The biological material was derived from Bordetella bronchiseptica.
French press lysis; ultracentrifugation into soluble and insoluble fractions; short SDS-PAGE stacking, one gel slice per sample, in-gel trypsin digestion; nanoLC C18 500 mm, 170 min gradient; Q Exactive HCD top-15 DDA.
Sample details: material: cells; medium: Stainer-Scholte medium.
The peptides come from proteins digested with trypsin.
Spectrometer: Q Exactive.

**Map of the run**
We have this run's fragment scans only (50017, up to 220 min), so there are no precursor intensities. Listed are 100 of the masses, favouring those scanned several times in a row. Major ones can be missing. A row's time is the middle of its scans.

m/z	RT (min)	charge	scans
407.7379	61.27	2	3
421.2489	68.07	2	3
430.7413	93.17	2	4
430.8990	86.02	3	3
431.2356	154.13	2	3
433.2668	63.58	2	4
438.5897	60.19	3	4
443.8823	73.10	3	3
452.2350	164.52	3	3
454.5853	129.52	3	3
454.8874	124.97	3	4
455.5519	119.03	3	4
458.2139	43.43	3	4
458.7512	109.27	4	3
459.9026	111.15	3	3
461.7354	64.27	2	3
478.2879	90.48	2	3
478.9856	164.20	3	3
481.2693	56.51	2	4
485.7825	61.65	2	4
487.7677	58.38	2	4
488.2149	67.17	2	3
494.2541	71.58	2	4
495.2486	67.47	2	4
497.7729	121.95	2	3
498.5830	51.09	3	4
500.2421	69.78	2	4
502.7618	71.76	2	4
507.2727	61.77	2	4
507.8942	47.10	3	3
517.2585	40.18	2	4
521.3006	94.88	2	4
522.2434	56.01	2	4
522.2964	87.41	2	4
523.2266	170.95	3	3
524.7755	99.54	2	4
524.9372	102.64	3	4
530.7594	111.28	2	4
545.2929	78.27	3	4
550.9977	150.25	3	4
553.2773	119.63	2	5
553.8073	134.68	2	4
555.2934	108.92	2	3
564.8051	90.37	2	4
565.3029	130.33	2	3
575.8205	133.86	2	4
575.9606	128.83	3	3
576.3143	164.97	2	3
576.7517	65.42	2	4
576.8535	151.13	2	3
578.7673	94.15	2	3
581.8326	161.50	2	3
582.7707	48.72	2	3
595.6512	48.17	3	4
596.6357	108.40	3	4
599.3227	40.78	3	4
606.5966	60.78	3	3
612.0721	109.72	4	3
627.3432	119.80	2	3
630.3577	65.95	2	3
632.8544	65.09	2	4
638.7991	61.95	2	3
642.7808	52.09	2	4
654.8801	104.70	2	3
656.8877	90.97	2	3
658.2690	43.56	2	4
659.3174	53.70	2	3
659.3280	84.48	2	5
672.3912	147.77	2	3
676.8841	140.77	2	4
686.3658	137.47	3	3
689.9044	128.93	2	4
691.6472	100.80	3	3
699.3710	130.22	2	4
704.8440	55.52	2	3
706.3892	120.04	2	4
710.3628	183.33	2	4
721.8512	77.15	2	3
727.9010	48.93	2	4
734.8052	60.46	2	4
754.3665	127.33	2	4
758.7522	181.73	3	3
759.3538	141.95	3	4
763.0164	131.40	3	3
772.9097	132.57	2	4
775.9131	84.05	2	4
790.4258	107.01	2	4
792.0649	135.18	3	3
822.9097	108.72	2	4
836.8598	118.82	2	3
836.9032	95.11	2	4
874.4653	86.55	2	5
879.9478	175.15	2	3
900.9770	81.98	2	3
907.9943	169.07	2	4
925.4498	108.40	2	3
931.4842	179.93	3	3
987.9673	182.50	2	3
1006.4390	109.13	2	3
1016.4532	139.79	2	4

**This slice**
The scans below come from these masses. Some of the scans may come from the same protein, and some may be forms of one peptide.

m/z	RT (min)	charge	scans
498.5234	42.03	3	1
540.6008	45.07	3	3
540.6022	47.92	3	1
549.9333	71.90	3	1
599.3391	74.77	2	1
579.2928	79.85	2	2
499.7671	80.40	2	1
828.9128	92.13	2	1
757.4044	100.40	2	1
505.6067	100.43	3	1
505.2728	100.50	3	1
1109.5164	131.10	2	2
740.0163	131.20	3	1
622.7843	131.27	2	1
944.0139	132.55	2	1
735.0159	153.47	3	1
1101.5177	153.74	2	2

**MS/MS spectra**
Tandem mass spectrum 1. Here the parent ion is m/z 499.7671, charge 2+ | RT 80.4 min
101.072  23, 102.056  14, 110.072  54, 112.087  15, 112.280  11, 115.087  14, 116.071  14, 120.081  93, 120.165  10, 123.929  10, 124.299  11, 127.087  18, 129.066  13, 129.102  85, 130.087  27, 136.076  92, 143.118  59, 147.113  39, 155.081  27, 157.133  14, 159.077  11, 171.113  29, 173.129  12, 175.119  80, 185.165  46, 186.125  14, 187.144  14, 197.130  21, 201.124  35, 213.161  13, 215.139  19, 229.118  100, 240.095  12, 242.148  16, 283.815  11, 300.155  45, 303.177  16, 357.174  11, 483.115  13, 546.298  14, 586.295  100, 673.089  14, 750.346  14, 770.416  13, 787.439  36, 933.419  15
Interpreted peaks:
ion	m/z
y1 +R	175.119
y2 +Q	303.177
y5 +PGE	586.295
y7 +AL	770.416
b2 +LD	229.118
b3 +A	300.155
a2	201.124
imm. Q	101.072
imm. E	102.056
imm. R-NH3	112.087
Assignment: LDALPGEQR (confidence 0.99)

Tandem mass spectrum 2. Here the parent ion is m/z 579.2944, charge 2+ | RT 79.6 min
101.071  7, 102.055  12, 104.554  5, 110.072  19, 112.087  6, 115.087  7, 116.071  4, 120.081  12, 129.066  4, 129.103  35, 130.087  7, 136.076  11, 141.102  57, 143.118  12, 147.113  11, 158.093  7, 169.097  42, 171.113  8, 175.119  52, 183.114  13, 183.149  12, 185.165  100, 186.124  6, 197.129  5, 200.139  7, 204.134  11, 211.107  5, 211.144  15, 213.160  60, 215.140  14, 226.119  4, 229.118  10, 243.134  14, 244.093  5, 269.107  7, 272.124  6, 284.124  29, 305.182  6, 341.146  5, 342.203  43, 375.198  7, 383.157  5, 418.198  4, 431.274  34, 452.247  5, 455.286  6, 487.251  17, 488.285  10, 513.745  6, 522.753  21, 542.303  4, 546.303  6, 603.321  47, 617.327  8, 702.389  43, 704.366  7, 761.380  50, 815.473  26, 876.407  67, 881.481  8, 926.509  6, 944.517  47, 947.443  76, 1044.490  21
Interpreted peaks:
ion	m/z
y1 +R	175.119
y3 +AE	375.198
y4 +L	488.285
y5 +E	617.327
y6 +S	704.366
y7 +G	761.380
y8 +D	876.407
y9 +A	947.443
y10 +P	1044.490
y10++	522.753
b2 +IP	211.144
y1-NH3	158.093
y10-H2O++	513.745
a2	183.149
int(ADG)	244.093
int(PAD)	284.124
int(PADG)	341.146
imm. E	102.055
imm. R-NH3	112.087
Assignment: IPADGSELAER (confidence 0.99)
Apparently also in the isolation window: LVELVGDAGKR [z=2] - b2 213.160, b3 342.203, y4 431.274, b4 455.286, y5 546.303, y6 603.321, y7 702.389, y8 815.473, y9 944.517

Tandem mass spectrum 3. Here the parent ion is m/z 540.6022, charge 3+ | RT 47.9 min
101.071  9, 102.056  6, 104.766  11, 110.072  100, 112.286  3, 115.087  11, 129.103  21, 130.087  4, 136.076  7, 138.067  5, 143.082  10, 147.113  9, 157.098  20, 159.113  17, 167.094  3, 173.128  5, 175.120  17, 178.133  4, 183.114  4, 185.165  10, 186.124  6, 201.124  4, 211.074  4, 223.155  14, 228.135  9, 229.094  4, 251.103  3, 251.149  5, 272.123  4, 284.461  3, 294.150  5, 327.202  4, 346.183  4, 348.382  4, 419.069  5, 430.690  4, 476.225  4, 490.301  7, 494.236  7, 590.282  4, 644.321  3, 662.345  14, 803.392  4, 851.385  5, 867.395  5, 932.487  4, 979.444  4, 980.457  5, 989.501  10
Interpreted peaks:
ion	m/z
y1 +R	175.120
y4 +TTI	490.301
y6 +GD	662.345
y9 +GNV	932.487
y10 +G	989.501
b2 +HI	251.149
b4 +DQ	494.236
y3-H2O++	186.124
b4-H2O	476.225
a2	223.155
int(VG-CO)	129.103
int(VG)	157.098
int(GGN)	229.094
int(VGD)	272.123
imm. Q	101.071
imm. H	110.072
Assignment: HIDQHGGNVGDTTIR (confidence 0.99)

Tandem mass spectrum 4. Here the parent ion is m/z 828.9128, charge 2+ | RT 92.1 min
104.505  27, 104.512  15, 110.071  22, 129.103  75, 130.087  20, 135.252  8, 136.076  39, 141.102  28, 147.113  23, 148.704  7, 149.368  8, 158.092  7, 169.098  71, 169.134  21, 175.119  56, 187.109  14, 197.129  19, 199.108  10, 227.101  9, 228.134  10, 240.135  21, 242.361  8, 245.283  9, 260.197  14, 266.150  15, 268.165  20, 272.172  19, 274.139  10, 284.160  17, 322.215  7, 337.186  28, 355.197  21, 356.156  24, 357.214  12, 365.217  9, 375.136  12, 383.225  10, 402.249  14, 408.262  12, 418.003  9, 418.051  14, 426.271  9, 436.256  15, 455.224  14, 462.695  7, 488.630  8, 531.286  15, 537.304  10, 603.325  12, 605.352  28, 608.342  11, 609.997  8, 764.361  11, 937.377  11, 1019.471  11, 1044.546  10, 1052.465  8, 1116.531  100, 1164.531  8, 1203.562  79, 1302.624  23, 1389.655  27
Interpreted peaks:
ion	m/z
y1 +R	175.119
y3 +VQ	402.249
y4 +E	531.286
y9	1019.471
y10 +P	1116.531
y11 +S	1203.562
y12 +V	1302.624
y13 +S	1389.655
b2 +AP	169.098
b3 +V	268.165
b4 +S	355.197
y1-NH3	158.092
b4-H2O	337.186
b5-H2O	436.256
a2	141.102
int(PV-CO)	169.134
int(VS)	187.109
int(PV)	197.129
int(VQ)	228.134
int(PVS-H2O)	266.150
int(SVS)	274.139
int(PVS)	284.160
Assignment: APVSVSPNTSADEVQR (confidence 0.99)

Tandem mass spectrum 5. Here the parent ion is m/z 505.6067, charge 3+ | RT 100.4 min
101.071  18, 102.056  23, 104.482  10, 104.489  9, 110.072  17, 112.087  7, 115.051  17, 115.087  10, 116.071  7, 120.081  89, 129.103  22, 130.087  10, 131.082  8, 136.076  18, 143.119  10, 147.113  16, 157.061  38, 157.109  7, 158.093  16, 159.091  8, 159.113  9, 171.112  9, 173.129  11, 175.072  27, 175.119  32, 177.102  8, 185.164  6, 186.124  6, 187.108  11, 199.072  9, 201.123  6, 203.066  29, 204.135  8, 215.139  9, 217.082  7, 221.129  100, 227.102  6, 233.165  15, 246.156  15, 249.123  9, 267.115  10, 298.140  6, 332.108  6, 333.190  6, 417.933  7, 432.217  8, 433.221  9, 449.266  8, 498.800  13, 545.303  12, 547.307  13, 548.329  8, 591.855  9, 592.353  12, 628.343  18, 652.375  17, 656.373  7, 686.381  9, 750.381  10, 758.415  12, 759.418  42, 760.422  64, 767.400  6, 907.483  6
Interpreted peaks:
ion	m/z
y1 +R	175.119
y6	628.343
y8++ +LR	449.266
y9++ +V	498.800
y10++ +V	548.329
y11++ +S	591.855
y12++ +E	656.373
b2 +SD	203.066
b3 +E	332.108
y1-H2O	157.109
y1-NH3	158.093
a2	175.072
imm. E	102.056
imm. R-NH3	112.087
y11++ isotope	592.353
Assignment: SDESVVLRPEVAGR at M+1 (confidence 0.99)

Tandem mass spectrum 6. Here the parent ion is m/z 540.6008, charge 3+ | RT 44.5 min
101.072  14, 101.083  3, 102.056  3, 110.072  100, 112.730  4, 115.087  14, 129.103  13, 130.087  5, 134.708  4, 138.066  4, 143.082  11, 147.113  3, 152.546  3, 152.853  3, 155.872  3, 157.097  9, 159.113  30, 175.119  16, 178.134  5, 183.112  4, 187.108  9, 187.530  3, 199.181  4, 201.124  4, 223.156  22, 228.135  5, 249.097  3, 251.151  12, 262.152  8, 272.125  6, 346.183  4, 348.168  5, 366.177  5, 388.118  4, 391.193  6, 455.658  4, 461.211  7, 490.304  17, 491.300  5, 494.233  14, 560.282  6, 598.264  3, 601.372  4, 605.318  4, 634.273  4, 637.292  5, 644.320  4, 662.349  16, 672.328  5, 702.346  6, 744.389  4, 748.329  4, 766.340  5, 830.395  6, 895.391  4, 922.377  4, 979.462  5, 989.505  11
The same precursor as scan 3, but 3 min earlier. Shared peaks include scan 3's b2, b4, y1, y4, y6 and y10.
Interpreted peaks:
ion	m/z
y1 +R	175.119
y4 +TTI	490.304
y5 +D	605.318
y6 +G	662.349
y10	989.505
b2 +HI	251.151
b3 +D	366.177
b4 +Q	494.233
y7-NH3	744.389
b3-H2O	348.168
a2	223.156
int(VG-CO)	129.103
int(VG)	157.097
imm. Q	101.072
imm. H	110.072
Assignment: HIDQHGGNVGDTTIR (confidence 0.99)
Apparently also in the isolation window: AAEVM(+15.99)VDGNR [z=2] - b2 143.082, b3 272.125, y3 346.183, y4 461.211, y5 560.282

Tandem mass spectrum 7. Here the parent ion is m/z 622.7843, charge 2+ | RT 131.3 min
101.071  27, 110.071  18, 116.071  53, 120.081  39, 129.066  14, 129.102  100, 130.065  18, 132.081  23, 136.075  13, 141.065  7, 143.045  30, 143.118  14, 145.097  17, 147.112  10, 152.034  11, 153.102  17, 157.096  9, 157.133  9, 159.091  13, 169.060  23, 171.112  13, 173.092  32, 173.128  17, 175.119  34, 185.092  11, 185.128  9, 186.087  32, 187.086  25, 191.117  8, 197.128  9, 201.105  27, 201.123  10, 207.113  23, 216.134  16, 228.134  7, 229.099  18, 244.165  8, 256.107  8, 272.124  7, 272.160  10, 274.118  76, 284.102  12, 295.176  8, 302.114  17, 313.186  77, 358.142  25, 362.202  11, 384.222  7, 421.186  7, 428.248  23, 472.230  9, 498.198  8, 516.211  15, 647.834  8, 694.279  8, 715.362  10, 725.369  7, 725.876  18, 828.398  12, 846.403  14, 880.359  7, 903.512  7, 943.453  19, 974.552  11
Interpreted peaks:
ion	m/z
y1 +P	116.071
y2 +K	244.165
y4 +PS	428.248
y7 +ESA	715.362
y8 +M	846.403
y9 +P	943.453
y9++	472.230
b2 +DW	302.114
y3-H2O	313.186
y8-H2O	828.398
b2-H2O	284.102
a2	274.118
int(PME)	358.142
int(APSK)	384.222
int(PMESA)	516.211
imm. W	159.091
Assignment: DWPMESAPSKP (confidence 0.99)
Apparently also in the isolation window: TAVAVDTIISQK [z=2] - y1 147.112, b2 173.092, b3 272.160, y3 362.202, y8 903.512, y9 974.552

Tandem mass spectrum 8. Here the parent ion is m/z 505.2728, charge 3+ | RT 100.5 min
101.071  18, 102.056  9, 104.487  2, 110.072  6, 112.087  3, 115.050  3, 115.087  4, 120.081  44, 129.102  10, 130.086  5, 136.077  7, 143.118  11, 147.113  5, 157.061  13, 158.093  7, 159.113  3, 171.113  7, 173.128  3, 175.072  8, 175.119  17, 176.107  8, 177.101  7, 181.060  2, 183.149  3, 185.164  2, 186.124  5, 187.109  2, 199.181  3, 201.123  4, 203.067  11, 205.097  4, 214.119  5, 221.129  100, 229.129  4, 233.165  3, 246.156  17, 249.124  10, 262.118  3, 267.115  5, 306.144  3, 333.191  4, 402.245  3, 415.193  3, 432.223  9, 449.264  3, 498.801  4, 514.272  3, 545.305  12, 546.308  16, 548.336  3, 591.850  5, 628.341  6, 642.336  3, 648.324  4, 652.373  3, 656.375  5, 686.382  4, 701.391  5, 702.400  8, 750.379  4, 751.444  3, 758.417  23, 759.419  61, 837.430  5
Interpreted peaks:
ion	m/z
y1 +R	175.119
y4 +VAG	402.245
y6 +PE	628.341
y8++ +LR	449.264
y9++ +V	498.801
y10++ +V	548.336
y11++ +S	591.850
y12++ +E	656.375
b2 +SD	203.067
y1-NH3	158.093
a2	175.072
imm. E	102.056
imm. R-NH3	112.087
Assignment: SDESVVLRPEVAGR (confidence 0.90)
Apparently also in the isolation window: TFGGVIGEAR [z=2] - y2 246.156, b2 249.124, b3 306.144, y4 432.223, y5 545.305, y7 701.391, y8 758.417

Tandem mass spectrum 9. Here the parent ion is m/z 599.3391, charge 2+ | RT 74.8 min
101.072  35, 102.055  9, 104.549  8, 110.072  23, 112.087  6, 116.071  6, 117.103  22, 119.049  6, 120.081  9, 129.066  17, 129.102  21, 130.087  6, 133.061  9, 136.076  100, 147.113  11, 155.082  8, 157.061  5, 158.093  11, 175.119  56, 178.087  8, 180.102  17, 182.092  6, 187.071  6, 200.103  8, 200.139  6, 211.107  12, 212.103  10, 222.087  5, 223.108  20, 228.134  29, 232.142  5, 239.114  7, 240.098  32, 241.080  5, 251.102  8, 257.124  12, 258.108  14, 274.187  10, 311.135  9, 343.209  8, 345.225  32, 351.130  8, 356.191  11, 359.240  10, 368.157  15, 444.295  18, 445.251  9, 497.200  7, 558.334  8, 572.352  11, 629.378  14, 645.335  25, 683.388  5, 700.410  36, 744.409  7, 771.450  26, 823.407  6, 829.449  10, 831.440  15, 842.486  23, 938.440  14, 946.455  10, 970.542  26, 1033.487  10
Interpreted peaks:
ion	m/z
y1 +R	175.119
y4 +AQA	445.251
y5 +L	558.334
y6 +A	629.378
y7 +A	700.410
y8 +A	771.450
y9 +A	842.486
y10 +Q	970.542
b2 +VQ	228.134
b3 +Q	356.191
y1-NH3	158.093
y7-NH3	683.388
b2-NH3	211.107
a2	200.139
imm. Q	101.072
imm. R-NH3	112.087
Assignment: VQQAAAALAQAR (confidence 0.99)

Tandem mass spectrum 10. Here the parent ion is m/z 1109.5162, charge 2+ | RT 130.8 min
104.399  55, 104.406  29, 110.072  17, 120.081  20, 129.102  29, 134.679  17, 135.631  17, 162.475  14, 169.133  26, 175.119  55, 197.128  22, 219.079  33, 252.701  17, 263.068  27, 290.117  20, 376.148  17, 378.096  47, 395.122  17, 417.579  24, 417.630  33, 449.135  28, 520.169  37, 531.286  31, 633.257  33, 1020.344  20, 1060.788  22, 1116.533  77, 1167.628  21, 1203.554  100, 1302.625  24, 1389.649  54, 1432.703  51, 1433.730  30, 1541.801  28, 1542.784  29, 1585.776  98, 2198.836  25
Against scan 4, this peptide measures about 561.21 Da heavier. The peaks in common include that scan's y1, y4, y10, y11, y12 and y13.
Interpreted peaks:
ion	m/z
y1 +R	175.119
y4 +EVQ	531.286
y10	1116.533
y11 +S	1203.554
y12 +V	1302.625
y13 +S	1389.649
y15 +PV	1585.776
b6	633.257
int(M(+15.99)DD)	378.096
int(M(+15.99)DDA)	449.135
Assignment: AIM(+15.99)DDAPVSVSPNTSADEVQR (confidence 0.90)

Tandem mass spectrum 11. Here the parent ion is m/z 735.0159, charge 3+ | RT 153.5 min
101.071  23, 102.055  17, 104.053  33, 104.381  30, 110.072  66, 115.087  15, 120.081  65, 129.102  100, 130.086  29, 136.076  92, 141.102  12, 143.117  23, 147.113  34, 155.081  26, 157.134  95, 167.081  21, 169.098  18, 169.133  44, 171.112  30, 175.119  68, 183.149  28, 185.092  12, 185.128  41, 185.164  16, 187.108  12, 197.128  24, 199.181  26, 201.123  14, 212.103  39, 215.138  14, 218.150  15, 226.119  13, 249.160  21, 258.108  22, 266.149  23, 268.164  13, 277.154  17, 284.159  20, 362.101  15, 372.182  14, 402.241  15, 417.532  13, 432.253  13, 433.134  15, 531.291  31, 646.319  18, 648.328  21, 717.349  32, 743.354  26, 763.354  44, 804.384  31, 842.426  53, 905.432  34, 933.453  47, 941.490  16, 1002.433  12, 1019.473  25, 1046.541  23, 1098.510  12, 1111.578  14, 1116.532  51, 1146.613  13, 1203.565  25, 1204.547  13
Interpreted peaks:
ion	m/z
y1 +R	175.119
y3 +VQ	402.241
y4 +E	531.291
y4++	266.149
y5 +D	646.319
y6 +A	717.349
y7 +S	804.384
y8 +T	905.432
y9 +N	1019.473
y10 +P	1116.532
y11 +S	1203.565
b2 +AI	185.128
y9-NH3	1002.433
y10-H2O	1098.510
a2	157.134
int(APV)	268.164
int(PVS)	284.159
int(MDD)	362.101
imm. Q	101.071
imm. E	102.055
imm. M	104.053
Assignment: AIMDDAPVSVSPNTSADEVQR at M+1 (confidence 0.99)

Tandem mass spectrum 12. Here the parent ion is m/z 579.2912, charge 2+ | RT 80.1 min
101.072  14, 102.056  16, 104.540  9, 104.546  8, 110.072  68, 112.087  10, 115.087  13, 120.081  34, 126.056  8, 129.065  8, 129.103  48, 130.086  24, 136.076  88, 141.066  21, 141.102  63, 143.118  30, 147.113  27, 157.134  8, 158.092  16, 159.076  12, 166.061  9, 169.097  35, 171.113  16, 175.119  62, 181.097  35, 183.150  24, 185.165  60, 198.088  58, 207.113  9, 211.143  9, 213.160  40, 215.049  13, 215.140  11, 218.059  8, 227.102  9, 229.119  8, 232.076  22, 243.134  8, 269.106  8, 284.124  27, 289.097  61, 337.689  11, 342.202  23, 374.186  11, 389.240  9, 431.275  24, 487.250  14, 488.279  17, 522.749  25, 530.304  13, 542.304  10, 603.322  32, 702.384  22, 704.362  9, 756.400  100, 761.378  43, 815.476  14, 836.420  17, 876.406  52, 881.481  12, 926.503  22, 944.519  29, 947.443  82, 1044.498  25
Same precursor as scan 2. Recurring here: scan 2's y1, y4, y6, y7, y8, y9, y10 and y10++.
Interpreted peaks:
ion	m/z
y1 +R	175.119
y4 +LAE	488.279
y6 +SE	704.362
y7 +G	761.378
y8 +D	876.406
y9 +A	947.443
y10 +P	1044.498
y10++	522.749
b2 +IP	211.143
y1-NH3	158.092
b9-H2O	836.420
a2	183.150
int(PAD)	284.124
imm. E	102.056
imm. R-NH3	112.087
Assignment: IPADGSELAER (confidence 0.99)

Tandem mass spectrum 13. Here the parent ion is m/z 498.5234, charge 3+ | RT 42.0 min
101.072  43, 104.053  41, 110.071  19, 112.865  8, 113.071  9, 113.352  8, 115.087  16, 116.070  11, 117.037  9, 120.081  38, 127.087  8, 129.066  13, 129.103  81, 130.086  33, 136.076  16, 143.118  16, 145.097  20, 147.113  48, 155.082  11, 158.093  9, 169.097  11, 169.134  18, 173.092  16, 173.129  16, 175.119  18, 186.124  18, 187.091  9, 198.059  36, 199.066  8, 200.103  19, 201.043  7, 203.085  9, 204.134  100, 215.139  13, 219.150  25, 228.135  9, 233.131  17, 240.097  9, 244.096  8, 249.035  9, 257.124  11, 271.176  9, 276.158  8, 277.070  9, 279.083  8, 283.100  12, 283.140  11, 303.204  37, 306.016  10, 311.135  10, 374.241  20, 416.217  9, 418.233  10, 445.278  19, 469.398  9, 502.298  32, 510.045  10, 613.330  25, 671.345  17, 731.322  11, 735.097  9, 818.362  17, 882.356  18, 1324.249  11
Interpreted peaks: nothing assigned
Assignment: no peptide assigned

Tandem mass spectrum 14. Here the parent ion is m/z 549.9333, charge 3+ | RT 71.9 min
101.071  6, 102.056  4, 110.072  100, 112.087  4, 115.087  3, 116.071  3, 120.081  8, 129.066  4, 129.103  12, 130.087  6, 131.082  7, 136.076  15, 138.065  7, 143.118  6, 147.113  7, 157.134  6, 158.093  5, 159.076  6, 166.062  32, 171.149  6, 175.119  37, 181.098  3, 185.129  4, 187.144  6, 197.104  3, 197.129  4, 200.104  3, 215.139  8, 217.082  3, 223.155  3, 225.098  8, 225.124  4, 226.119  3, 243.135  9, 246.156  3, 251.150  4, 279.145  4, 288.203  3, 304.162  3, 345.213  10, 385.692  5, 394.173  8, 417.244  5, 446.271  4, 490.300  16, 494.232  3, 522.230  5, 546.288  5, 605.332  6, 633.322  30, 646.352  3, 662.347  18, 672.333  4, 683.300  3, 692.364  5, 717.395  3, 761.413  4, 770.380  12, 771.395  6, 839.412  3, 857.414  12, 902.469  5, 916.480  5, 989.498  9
Relative to scan 3, this peptide measures about 27.99 Da heavier. The peaks in common include that scan's y1, y4, y6 and y10. Shifted by that mass: that scan's b2 to 279.145, b4 to 522.230.
Interpreted peaks:
ion	m/z
y1 +R	175.119
y2 +I	288.203
y4 +TT	490.300
y5 +D	605.332
y6 +G	662.347
y7 +V	761.413
y10 +GGN	989.498
b1 +(+27.99)-H	166.062
b2 +I	279.145
b3 +D	394.173
b4 +Q	522.230
y1-NH3	158.093
a1	138.065
a2	251.150
int(TI-CO)	187.144
int(TI-H2O)	197.129
int(TI)	215.139
int(DT)	217.082
imm. Q	101.071
imm. H	110.072
imm. R-NH3	112.087
Assignment: (+27.99)-HIDQHGGNVGDTTIR (confidence 0.90)

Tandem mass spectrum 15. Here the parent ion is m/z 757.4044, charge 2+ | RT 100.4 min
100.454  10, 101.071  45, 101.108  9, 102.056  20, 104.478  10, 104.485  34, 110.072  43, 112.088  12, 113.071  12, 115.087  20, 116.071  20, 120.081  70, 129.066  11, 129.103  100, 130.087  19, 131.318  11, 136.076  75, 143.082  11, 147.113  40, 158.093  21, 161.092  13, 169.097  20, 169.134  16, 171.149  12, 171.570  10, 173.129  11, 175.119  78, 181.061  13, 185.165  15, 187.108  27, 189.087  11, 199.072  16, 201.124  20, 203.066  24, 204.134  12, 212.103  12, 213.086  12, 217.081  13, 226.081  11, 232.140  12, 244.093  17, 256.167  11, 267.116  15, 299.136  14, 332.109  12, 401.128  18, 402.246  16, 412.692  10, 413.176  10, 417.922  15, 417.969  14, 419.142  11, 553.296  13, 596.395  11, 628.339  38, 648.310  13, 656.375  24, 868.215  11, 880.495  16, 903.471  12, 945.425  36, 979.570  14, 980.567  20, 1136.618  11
The same neutral mass as scan 8, at another charge and at about the same time. The peaks in common include scan 8's b2, y1, y4, y6 and y12++.
Interpreted peaks:
ion	m/z
y1 +R	175.119
y2 +G	232.140
y4 +VA	402.246
y6 +PE	628.339
y12++	656.375
b2 +SD	203.066
b3 +E	332.109
b4 +S	419.142
y1-NH3	158.093
y8-NH3	880.495
y9-NH3	979.570
b4-H2O	401.128
imm. E	102.056
imm. R-NH3	112.088
Assignment: SDESVVLRPEVAGR (confidence 0.99)

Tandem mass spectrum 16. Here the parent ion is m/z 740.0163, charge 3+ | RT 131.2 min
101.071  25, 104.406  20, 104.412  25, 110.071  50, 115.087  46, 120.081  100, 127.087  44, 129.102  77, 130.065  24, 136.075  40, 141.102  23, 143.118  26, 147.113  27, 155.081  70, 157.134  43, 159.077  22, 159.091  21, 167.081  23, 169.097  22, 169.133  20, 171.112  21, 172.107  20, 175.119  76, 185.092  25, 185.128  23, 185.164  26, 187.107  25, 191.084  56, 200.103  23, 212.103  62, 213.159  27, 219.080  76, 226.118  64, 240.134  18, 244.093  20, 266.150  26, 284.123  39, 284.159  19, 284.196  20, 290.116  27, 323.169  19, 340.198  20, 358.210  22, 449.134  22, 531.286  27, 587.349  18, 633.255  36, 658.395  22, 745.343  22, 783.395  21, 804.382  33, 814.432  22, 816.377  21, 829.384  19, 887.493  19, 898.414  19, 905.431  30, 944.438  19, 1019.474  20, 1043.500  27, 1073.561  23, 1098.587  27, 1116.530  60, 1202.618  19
The same neutral mass as scan 10, in a different charge state and at about the same time. The peaks in common include that scan's b6, y1, y4 and y10.
Interpreted peaks:
ion	m/z
y1 +R	175.119
y4 +EVQ	531.286
y4++	266.150
y7 +SAD	804.382
y8 +T	905.431
y9 +N	1019.474
y10 +P	1116.530
b2 +AI	185.128
b6	633.255
b8 +PV	829.384
a2	157.134
int(DAP)	284.123
int(PVS)	284.159
int(M(+15.99)DDA)	449.134
imm. Q	101.071
Assignment: AIM(+15.99)DDAPVSVSPNTSADEVQR (confidence 0.90)
Apparently also in the isolation window: M(+15.99)AASADDPNKEWTQAELVAR [z=3] - b2 219.080, b3 290.116, y5 587.349, y8 887.493, y10 1202.618

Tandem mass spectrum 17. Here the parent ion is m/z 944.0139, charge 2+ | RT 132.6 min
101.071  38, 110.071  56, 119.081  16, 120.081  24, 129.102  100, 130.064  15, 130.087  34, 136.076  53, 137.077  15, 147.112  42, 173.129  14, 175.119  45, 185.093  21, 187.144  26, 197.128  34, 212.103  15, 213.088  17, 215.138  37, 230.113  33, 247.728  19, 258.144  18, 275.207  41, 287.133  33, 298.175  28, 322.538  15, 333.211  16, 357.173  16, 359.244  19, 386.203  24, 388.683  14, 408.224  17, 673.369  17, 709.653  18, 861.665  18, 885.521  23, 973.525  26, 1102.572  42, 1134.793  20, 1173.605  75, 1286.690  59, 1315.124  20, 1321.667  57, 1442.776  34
Interpreted peaks: nothing assigned
Assignment: unidentified

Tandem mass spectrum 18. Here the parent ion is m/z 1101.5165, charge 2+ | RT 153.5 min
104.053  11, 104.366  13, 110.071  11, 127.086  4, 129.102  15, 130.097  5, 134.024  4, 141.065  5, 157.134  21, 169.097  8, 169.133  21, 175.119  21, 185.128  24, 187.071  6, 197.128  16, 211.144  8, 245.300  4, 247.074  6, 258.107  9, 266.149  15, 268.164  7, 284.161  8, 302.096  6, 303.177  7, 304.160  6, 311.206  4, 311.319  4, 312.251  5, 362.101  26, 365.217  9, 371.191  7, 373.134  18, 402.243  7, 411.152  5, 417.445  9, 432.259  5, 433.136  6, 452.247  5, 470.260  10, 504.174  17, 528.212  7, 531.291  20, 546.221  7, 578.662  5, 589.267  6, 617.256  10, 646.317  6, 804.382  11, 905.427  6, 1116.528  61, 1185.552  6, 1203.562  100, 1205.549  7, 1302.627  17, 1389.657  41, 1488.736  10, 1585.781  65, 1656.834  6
Compared with scan 10, the neutral mass is about 16.00 Da lighter. Shared peaks include scan 10's y1, y4, y10, y11, y12, y13 and y15. Moved by the same mass: that scan's b6 to 617.256.
Interpreted peaks:
ion	m/z
y1 +R	175.119
y2 +Q	303.177
y3 +V	402.243
y4 +E	531.291
y5 +D	646.317
y7 +SA	804.382
y8 +T	905.427
y10 +PN	1116.528
y11 +S	1203.562
y12 +V	1302.627
y13 +S	1389.657
y14 +V	1488.736
y15 +P	1585.781
y16 +A	1656.834
b2 +AI	185.128
b5 +MDD	546.221
b6 +A	617.256
y11-H2O	1185.552
b5-H2O	528.212
a2	157.134
a6	589.267
int(AP)	169.097
int(PV-CO)	169.133
int(DA)	187.071
int(PV)	197.128
int(MD)	247.074
int(PVS-H2O)	266.149
int(APV)	268.164
int(PVS)	284.161
int(DDA)	302.096
int(MDD)	362.101
int(SVSP)	371.191
int(MDDA)	433.136
int(PVSVS)	470.260
imm. M	104.053
Assignment: AIMDDAPVSVSPNTSADEVQR (confidence 0.99)

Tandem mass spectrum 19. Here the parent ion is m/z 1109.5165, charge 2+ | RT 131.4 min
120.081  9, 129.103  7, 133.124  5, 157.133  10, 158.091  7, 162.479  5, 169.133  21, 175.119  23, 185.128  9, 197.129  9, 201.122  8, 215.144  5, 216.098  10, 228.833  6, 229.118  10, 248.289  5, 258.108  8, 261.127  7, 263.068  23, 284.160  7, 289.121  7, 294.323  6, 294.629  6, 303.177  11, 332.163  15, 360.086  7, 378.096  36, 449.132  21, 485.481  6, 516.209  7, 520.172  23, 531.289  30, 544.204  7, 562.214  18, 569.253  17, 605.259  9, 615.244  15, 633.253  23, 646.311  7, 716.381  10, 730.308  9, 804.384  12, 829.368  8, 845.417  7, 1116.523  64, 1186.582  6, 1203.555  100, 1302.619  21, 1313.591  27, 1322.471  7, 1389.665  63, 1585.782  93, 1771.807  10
Same precursor as scan 10. Shared peaks include that scan's b6, y1, y4, y10, y11, y12, y13 and y15.
Interpreted peaks:
ion	m/z
y1 +R	175.119
y2 +Q	303.177
y4 +EV	531.289
y5 +D	646.311
y7 +SA	804.384
y10 +PNT	1116.523
y11 +S	1203.555
y12 +V	1302.619
y13 +S	1389.665
y15 +PV	1585.782
b2 +AI	185.128
b3 +M(+15.99)	332.163
b5 +DD	562.214
b6 +A	633.253
b7 +P	730.308
b8 +V	829.368
b13	1313.591
y1-NH3	158.091
b5-H2O	544.204
b6-CH4SO	569.253
b6-H2O	615.244
a2	157.133
a6	605.259
int(PV-CO)	169.133
int(PV)	197.129
int(EV-CO)	201.122
int(NT)	216.098
int(EV)	229.118
int(IM(+15.99))	261.127
int(M(+15.99)D)	263.068
int(PVS)	284.160
int(M(+15.99)DD)	378.096
int(M(+15.99)DDA)	449.132
Assignment: AIM(+15.99)DDAPVSVSPNTSADEVQR (confidence 0.99)

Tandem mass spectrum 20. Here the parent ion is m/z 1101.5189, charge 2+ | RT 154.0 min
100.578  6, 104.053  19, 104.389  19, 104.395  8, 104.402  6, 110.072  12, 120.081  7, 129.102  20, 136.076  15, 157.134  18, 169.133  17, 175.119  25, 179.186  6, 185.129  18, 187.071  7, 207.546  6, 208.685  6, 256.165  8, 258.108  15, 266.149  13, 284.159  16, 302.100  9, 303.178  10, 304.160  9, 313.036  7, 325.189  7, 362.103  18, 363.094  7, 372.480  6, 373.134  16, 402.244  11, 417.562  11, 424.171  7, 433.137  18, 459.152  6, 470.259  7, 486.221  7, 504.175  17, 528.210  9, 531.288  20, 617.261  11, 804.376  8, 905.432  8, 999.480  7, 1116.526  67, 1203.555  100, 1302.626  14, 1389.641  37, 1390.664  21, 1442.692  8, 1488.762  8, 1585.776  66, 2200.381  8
The same precursor as scan 18. Shared peaks include scan 18's y4, y7, y8, y10, y11, y12, y13 and y15.
Interpreted peaks:
ion	m/z
y1 +R	175.119
y2 +Q	303.178
y3 +V	402.244
y4 +E	531.288
y7 +SAD	804.376
y8 +T	905.432
y10 +PN	1116.526
y11 +S	1203.555
y12 +V	1302.626
y13 +S	1389.641
y15 +PV	1585.776
b2 +AI	185.129
b6	617.261
b10	999.480
b5-H2O	528.210
a2	157.134
int(DA)	187.071
int(PVS-H2O)	266.149
int(PVS)	284.159
int(DDA)	302.100
int(MDD)	362.103
int(MDDA)	433.137
int(PVSVS)	470.259
imm. M	104.053
Assignment: AIMDDAPVSVSPNTSADEVQR (confidence 0.99)

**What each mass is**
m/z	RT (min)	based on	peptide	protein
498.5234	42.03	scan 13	unknown	-
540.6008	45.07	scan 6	HIDQHGGNVGDTTIR	CBS domain protein (A0ABR4RDF1)
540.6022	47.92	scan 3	HIDQHGGNVGDTTIR	CBS domain protein (A0ABR4RDF1)
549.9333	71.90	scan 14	(+27.99)-HIDQHGGNVGDTTIR	CBS domain protein (A0ABR4RDF1)
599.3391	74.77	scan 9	VQQAAAALAQAR	Efflux transporter, RND family, MFP subunit (A0ABR4RI59)
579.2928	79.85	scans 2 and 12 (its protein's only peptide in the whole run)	IPADGSELAER	MOSC N-terminal beta barrel domain protein (A0ABR4RCQ4) (rests on one peptide)
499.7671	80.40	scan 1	LDALPGEQR	Efflux transporter, RND family, MFP subunit (A0ABR4RI59)
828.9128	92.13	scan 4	APVSVSPNTSADEVQR	CBS domain protein (A0ABR4RDF1)
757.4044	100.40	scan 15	SDESVVLRPEVAGR	Efflux transporter, RND family, MFP subunit (A0ABR4RI59)
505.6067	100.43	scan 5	SDESVVLRPEVAGR at M+1	Efflux transporter, RND family, MFP subunit (A0ABR4RI59)
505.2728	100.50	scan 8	SDESVVLRPEVAGR	Efflux transporter, RND family, MFP subunit (A0ABR4RI59)
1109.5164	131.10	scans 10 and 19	AIM(+15.99)DDAPVSVSPNTSADEVQR	CBS domain protein (A0ABR4RDF1)
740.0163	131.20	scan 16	AIM(+15.99)DDAPVSVSPNTSADEVQR	CBS domain protein (A0ABR4RDF1)
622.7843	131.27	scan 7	DWPMESAPSKP	CBS domain protein (A0ABR4RDF1)
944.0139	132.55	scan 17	unknown	-
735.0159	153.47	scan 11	AIMDDAPVSVSPNTSADEVQR at M+1	CBS domain protein (A0ABR4RDF1)
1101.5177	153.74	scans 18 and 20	AIMDDAPVSVSPNTSADEVQR	CBS domain protein (A0ABR4RDF1)

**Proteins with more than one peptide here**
- Scans 1, 5, 8, 9 and 15: 3 peptides of Efflux transporter, RND family, MFP subunit (L490_4099, A0ABR4RI59). These scans cover residues 72-85, 155-166 and 230-238 of its 359 residues.
- Scans 3, 4, 6, 7, 10, 11, 14, 16, 18, 19 and 20: 4 peptides of CBS domain protein (L490_1908, A0ABR4RDF1). These scans cover residues 59-94 and 142-152 of its 152 residues.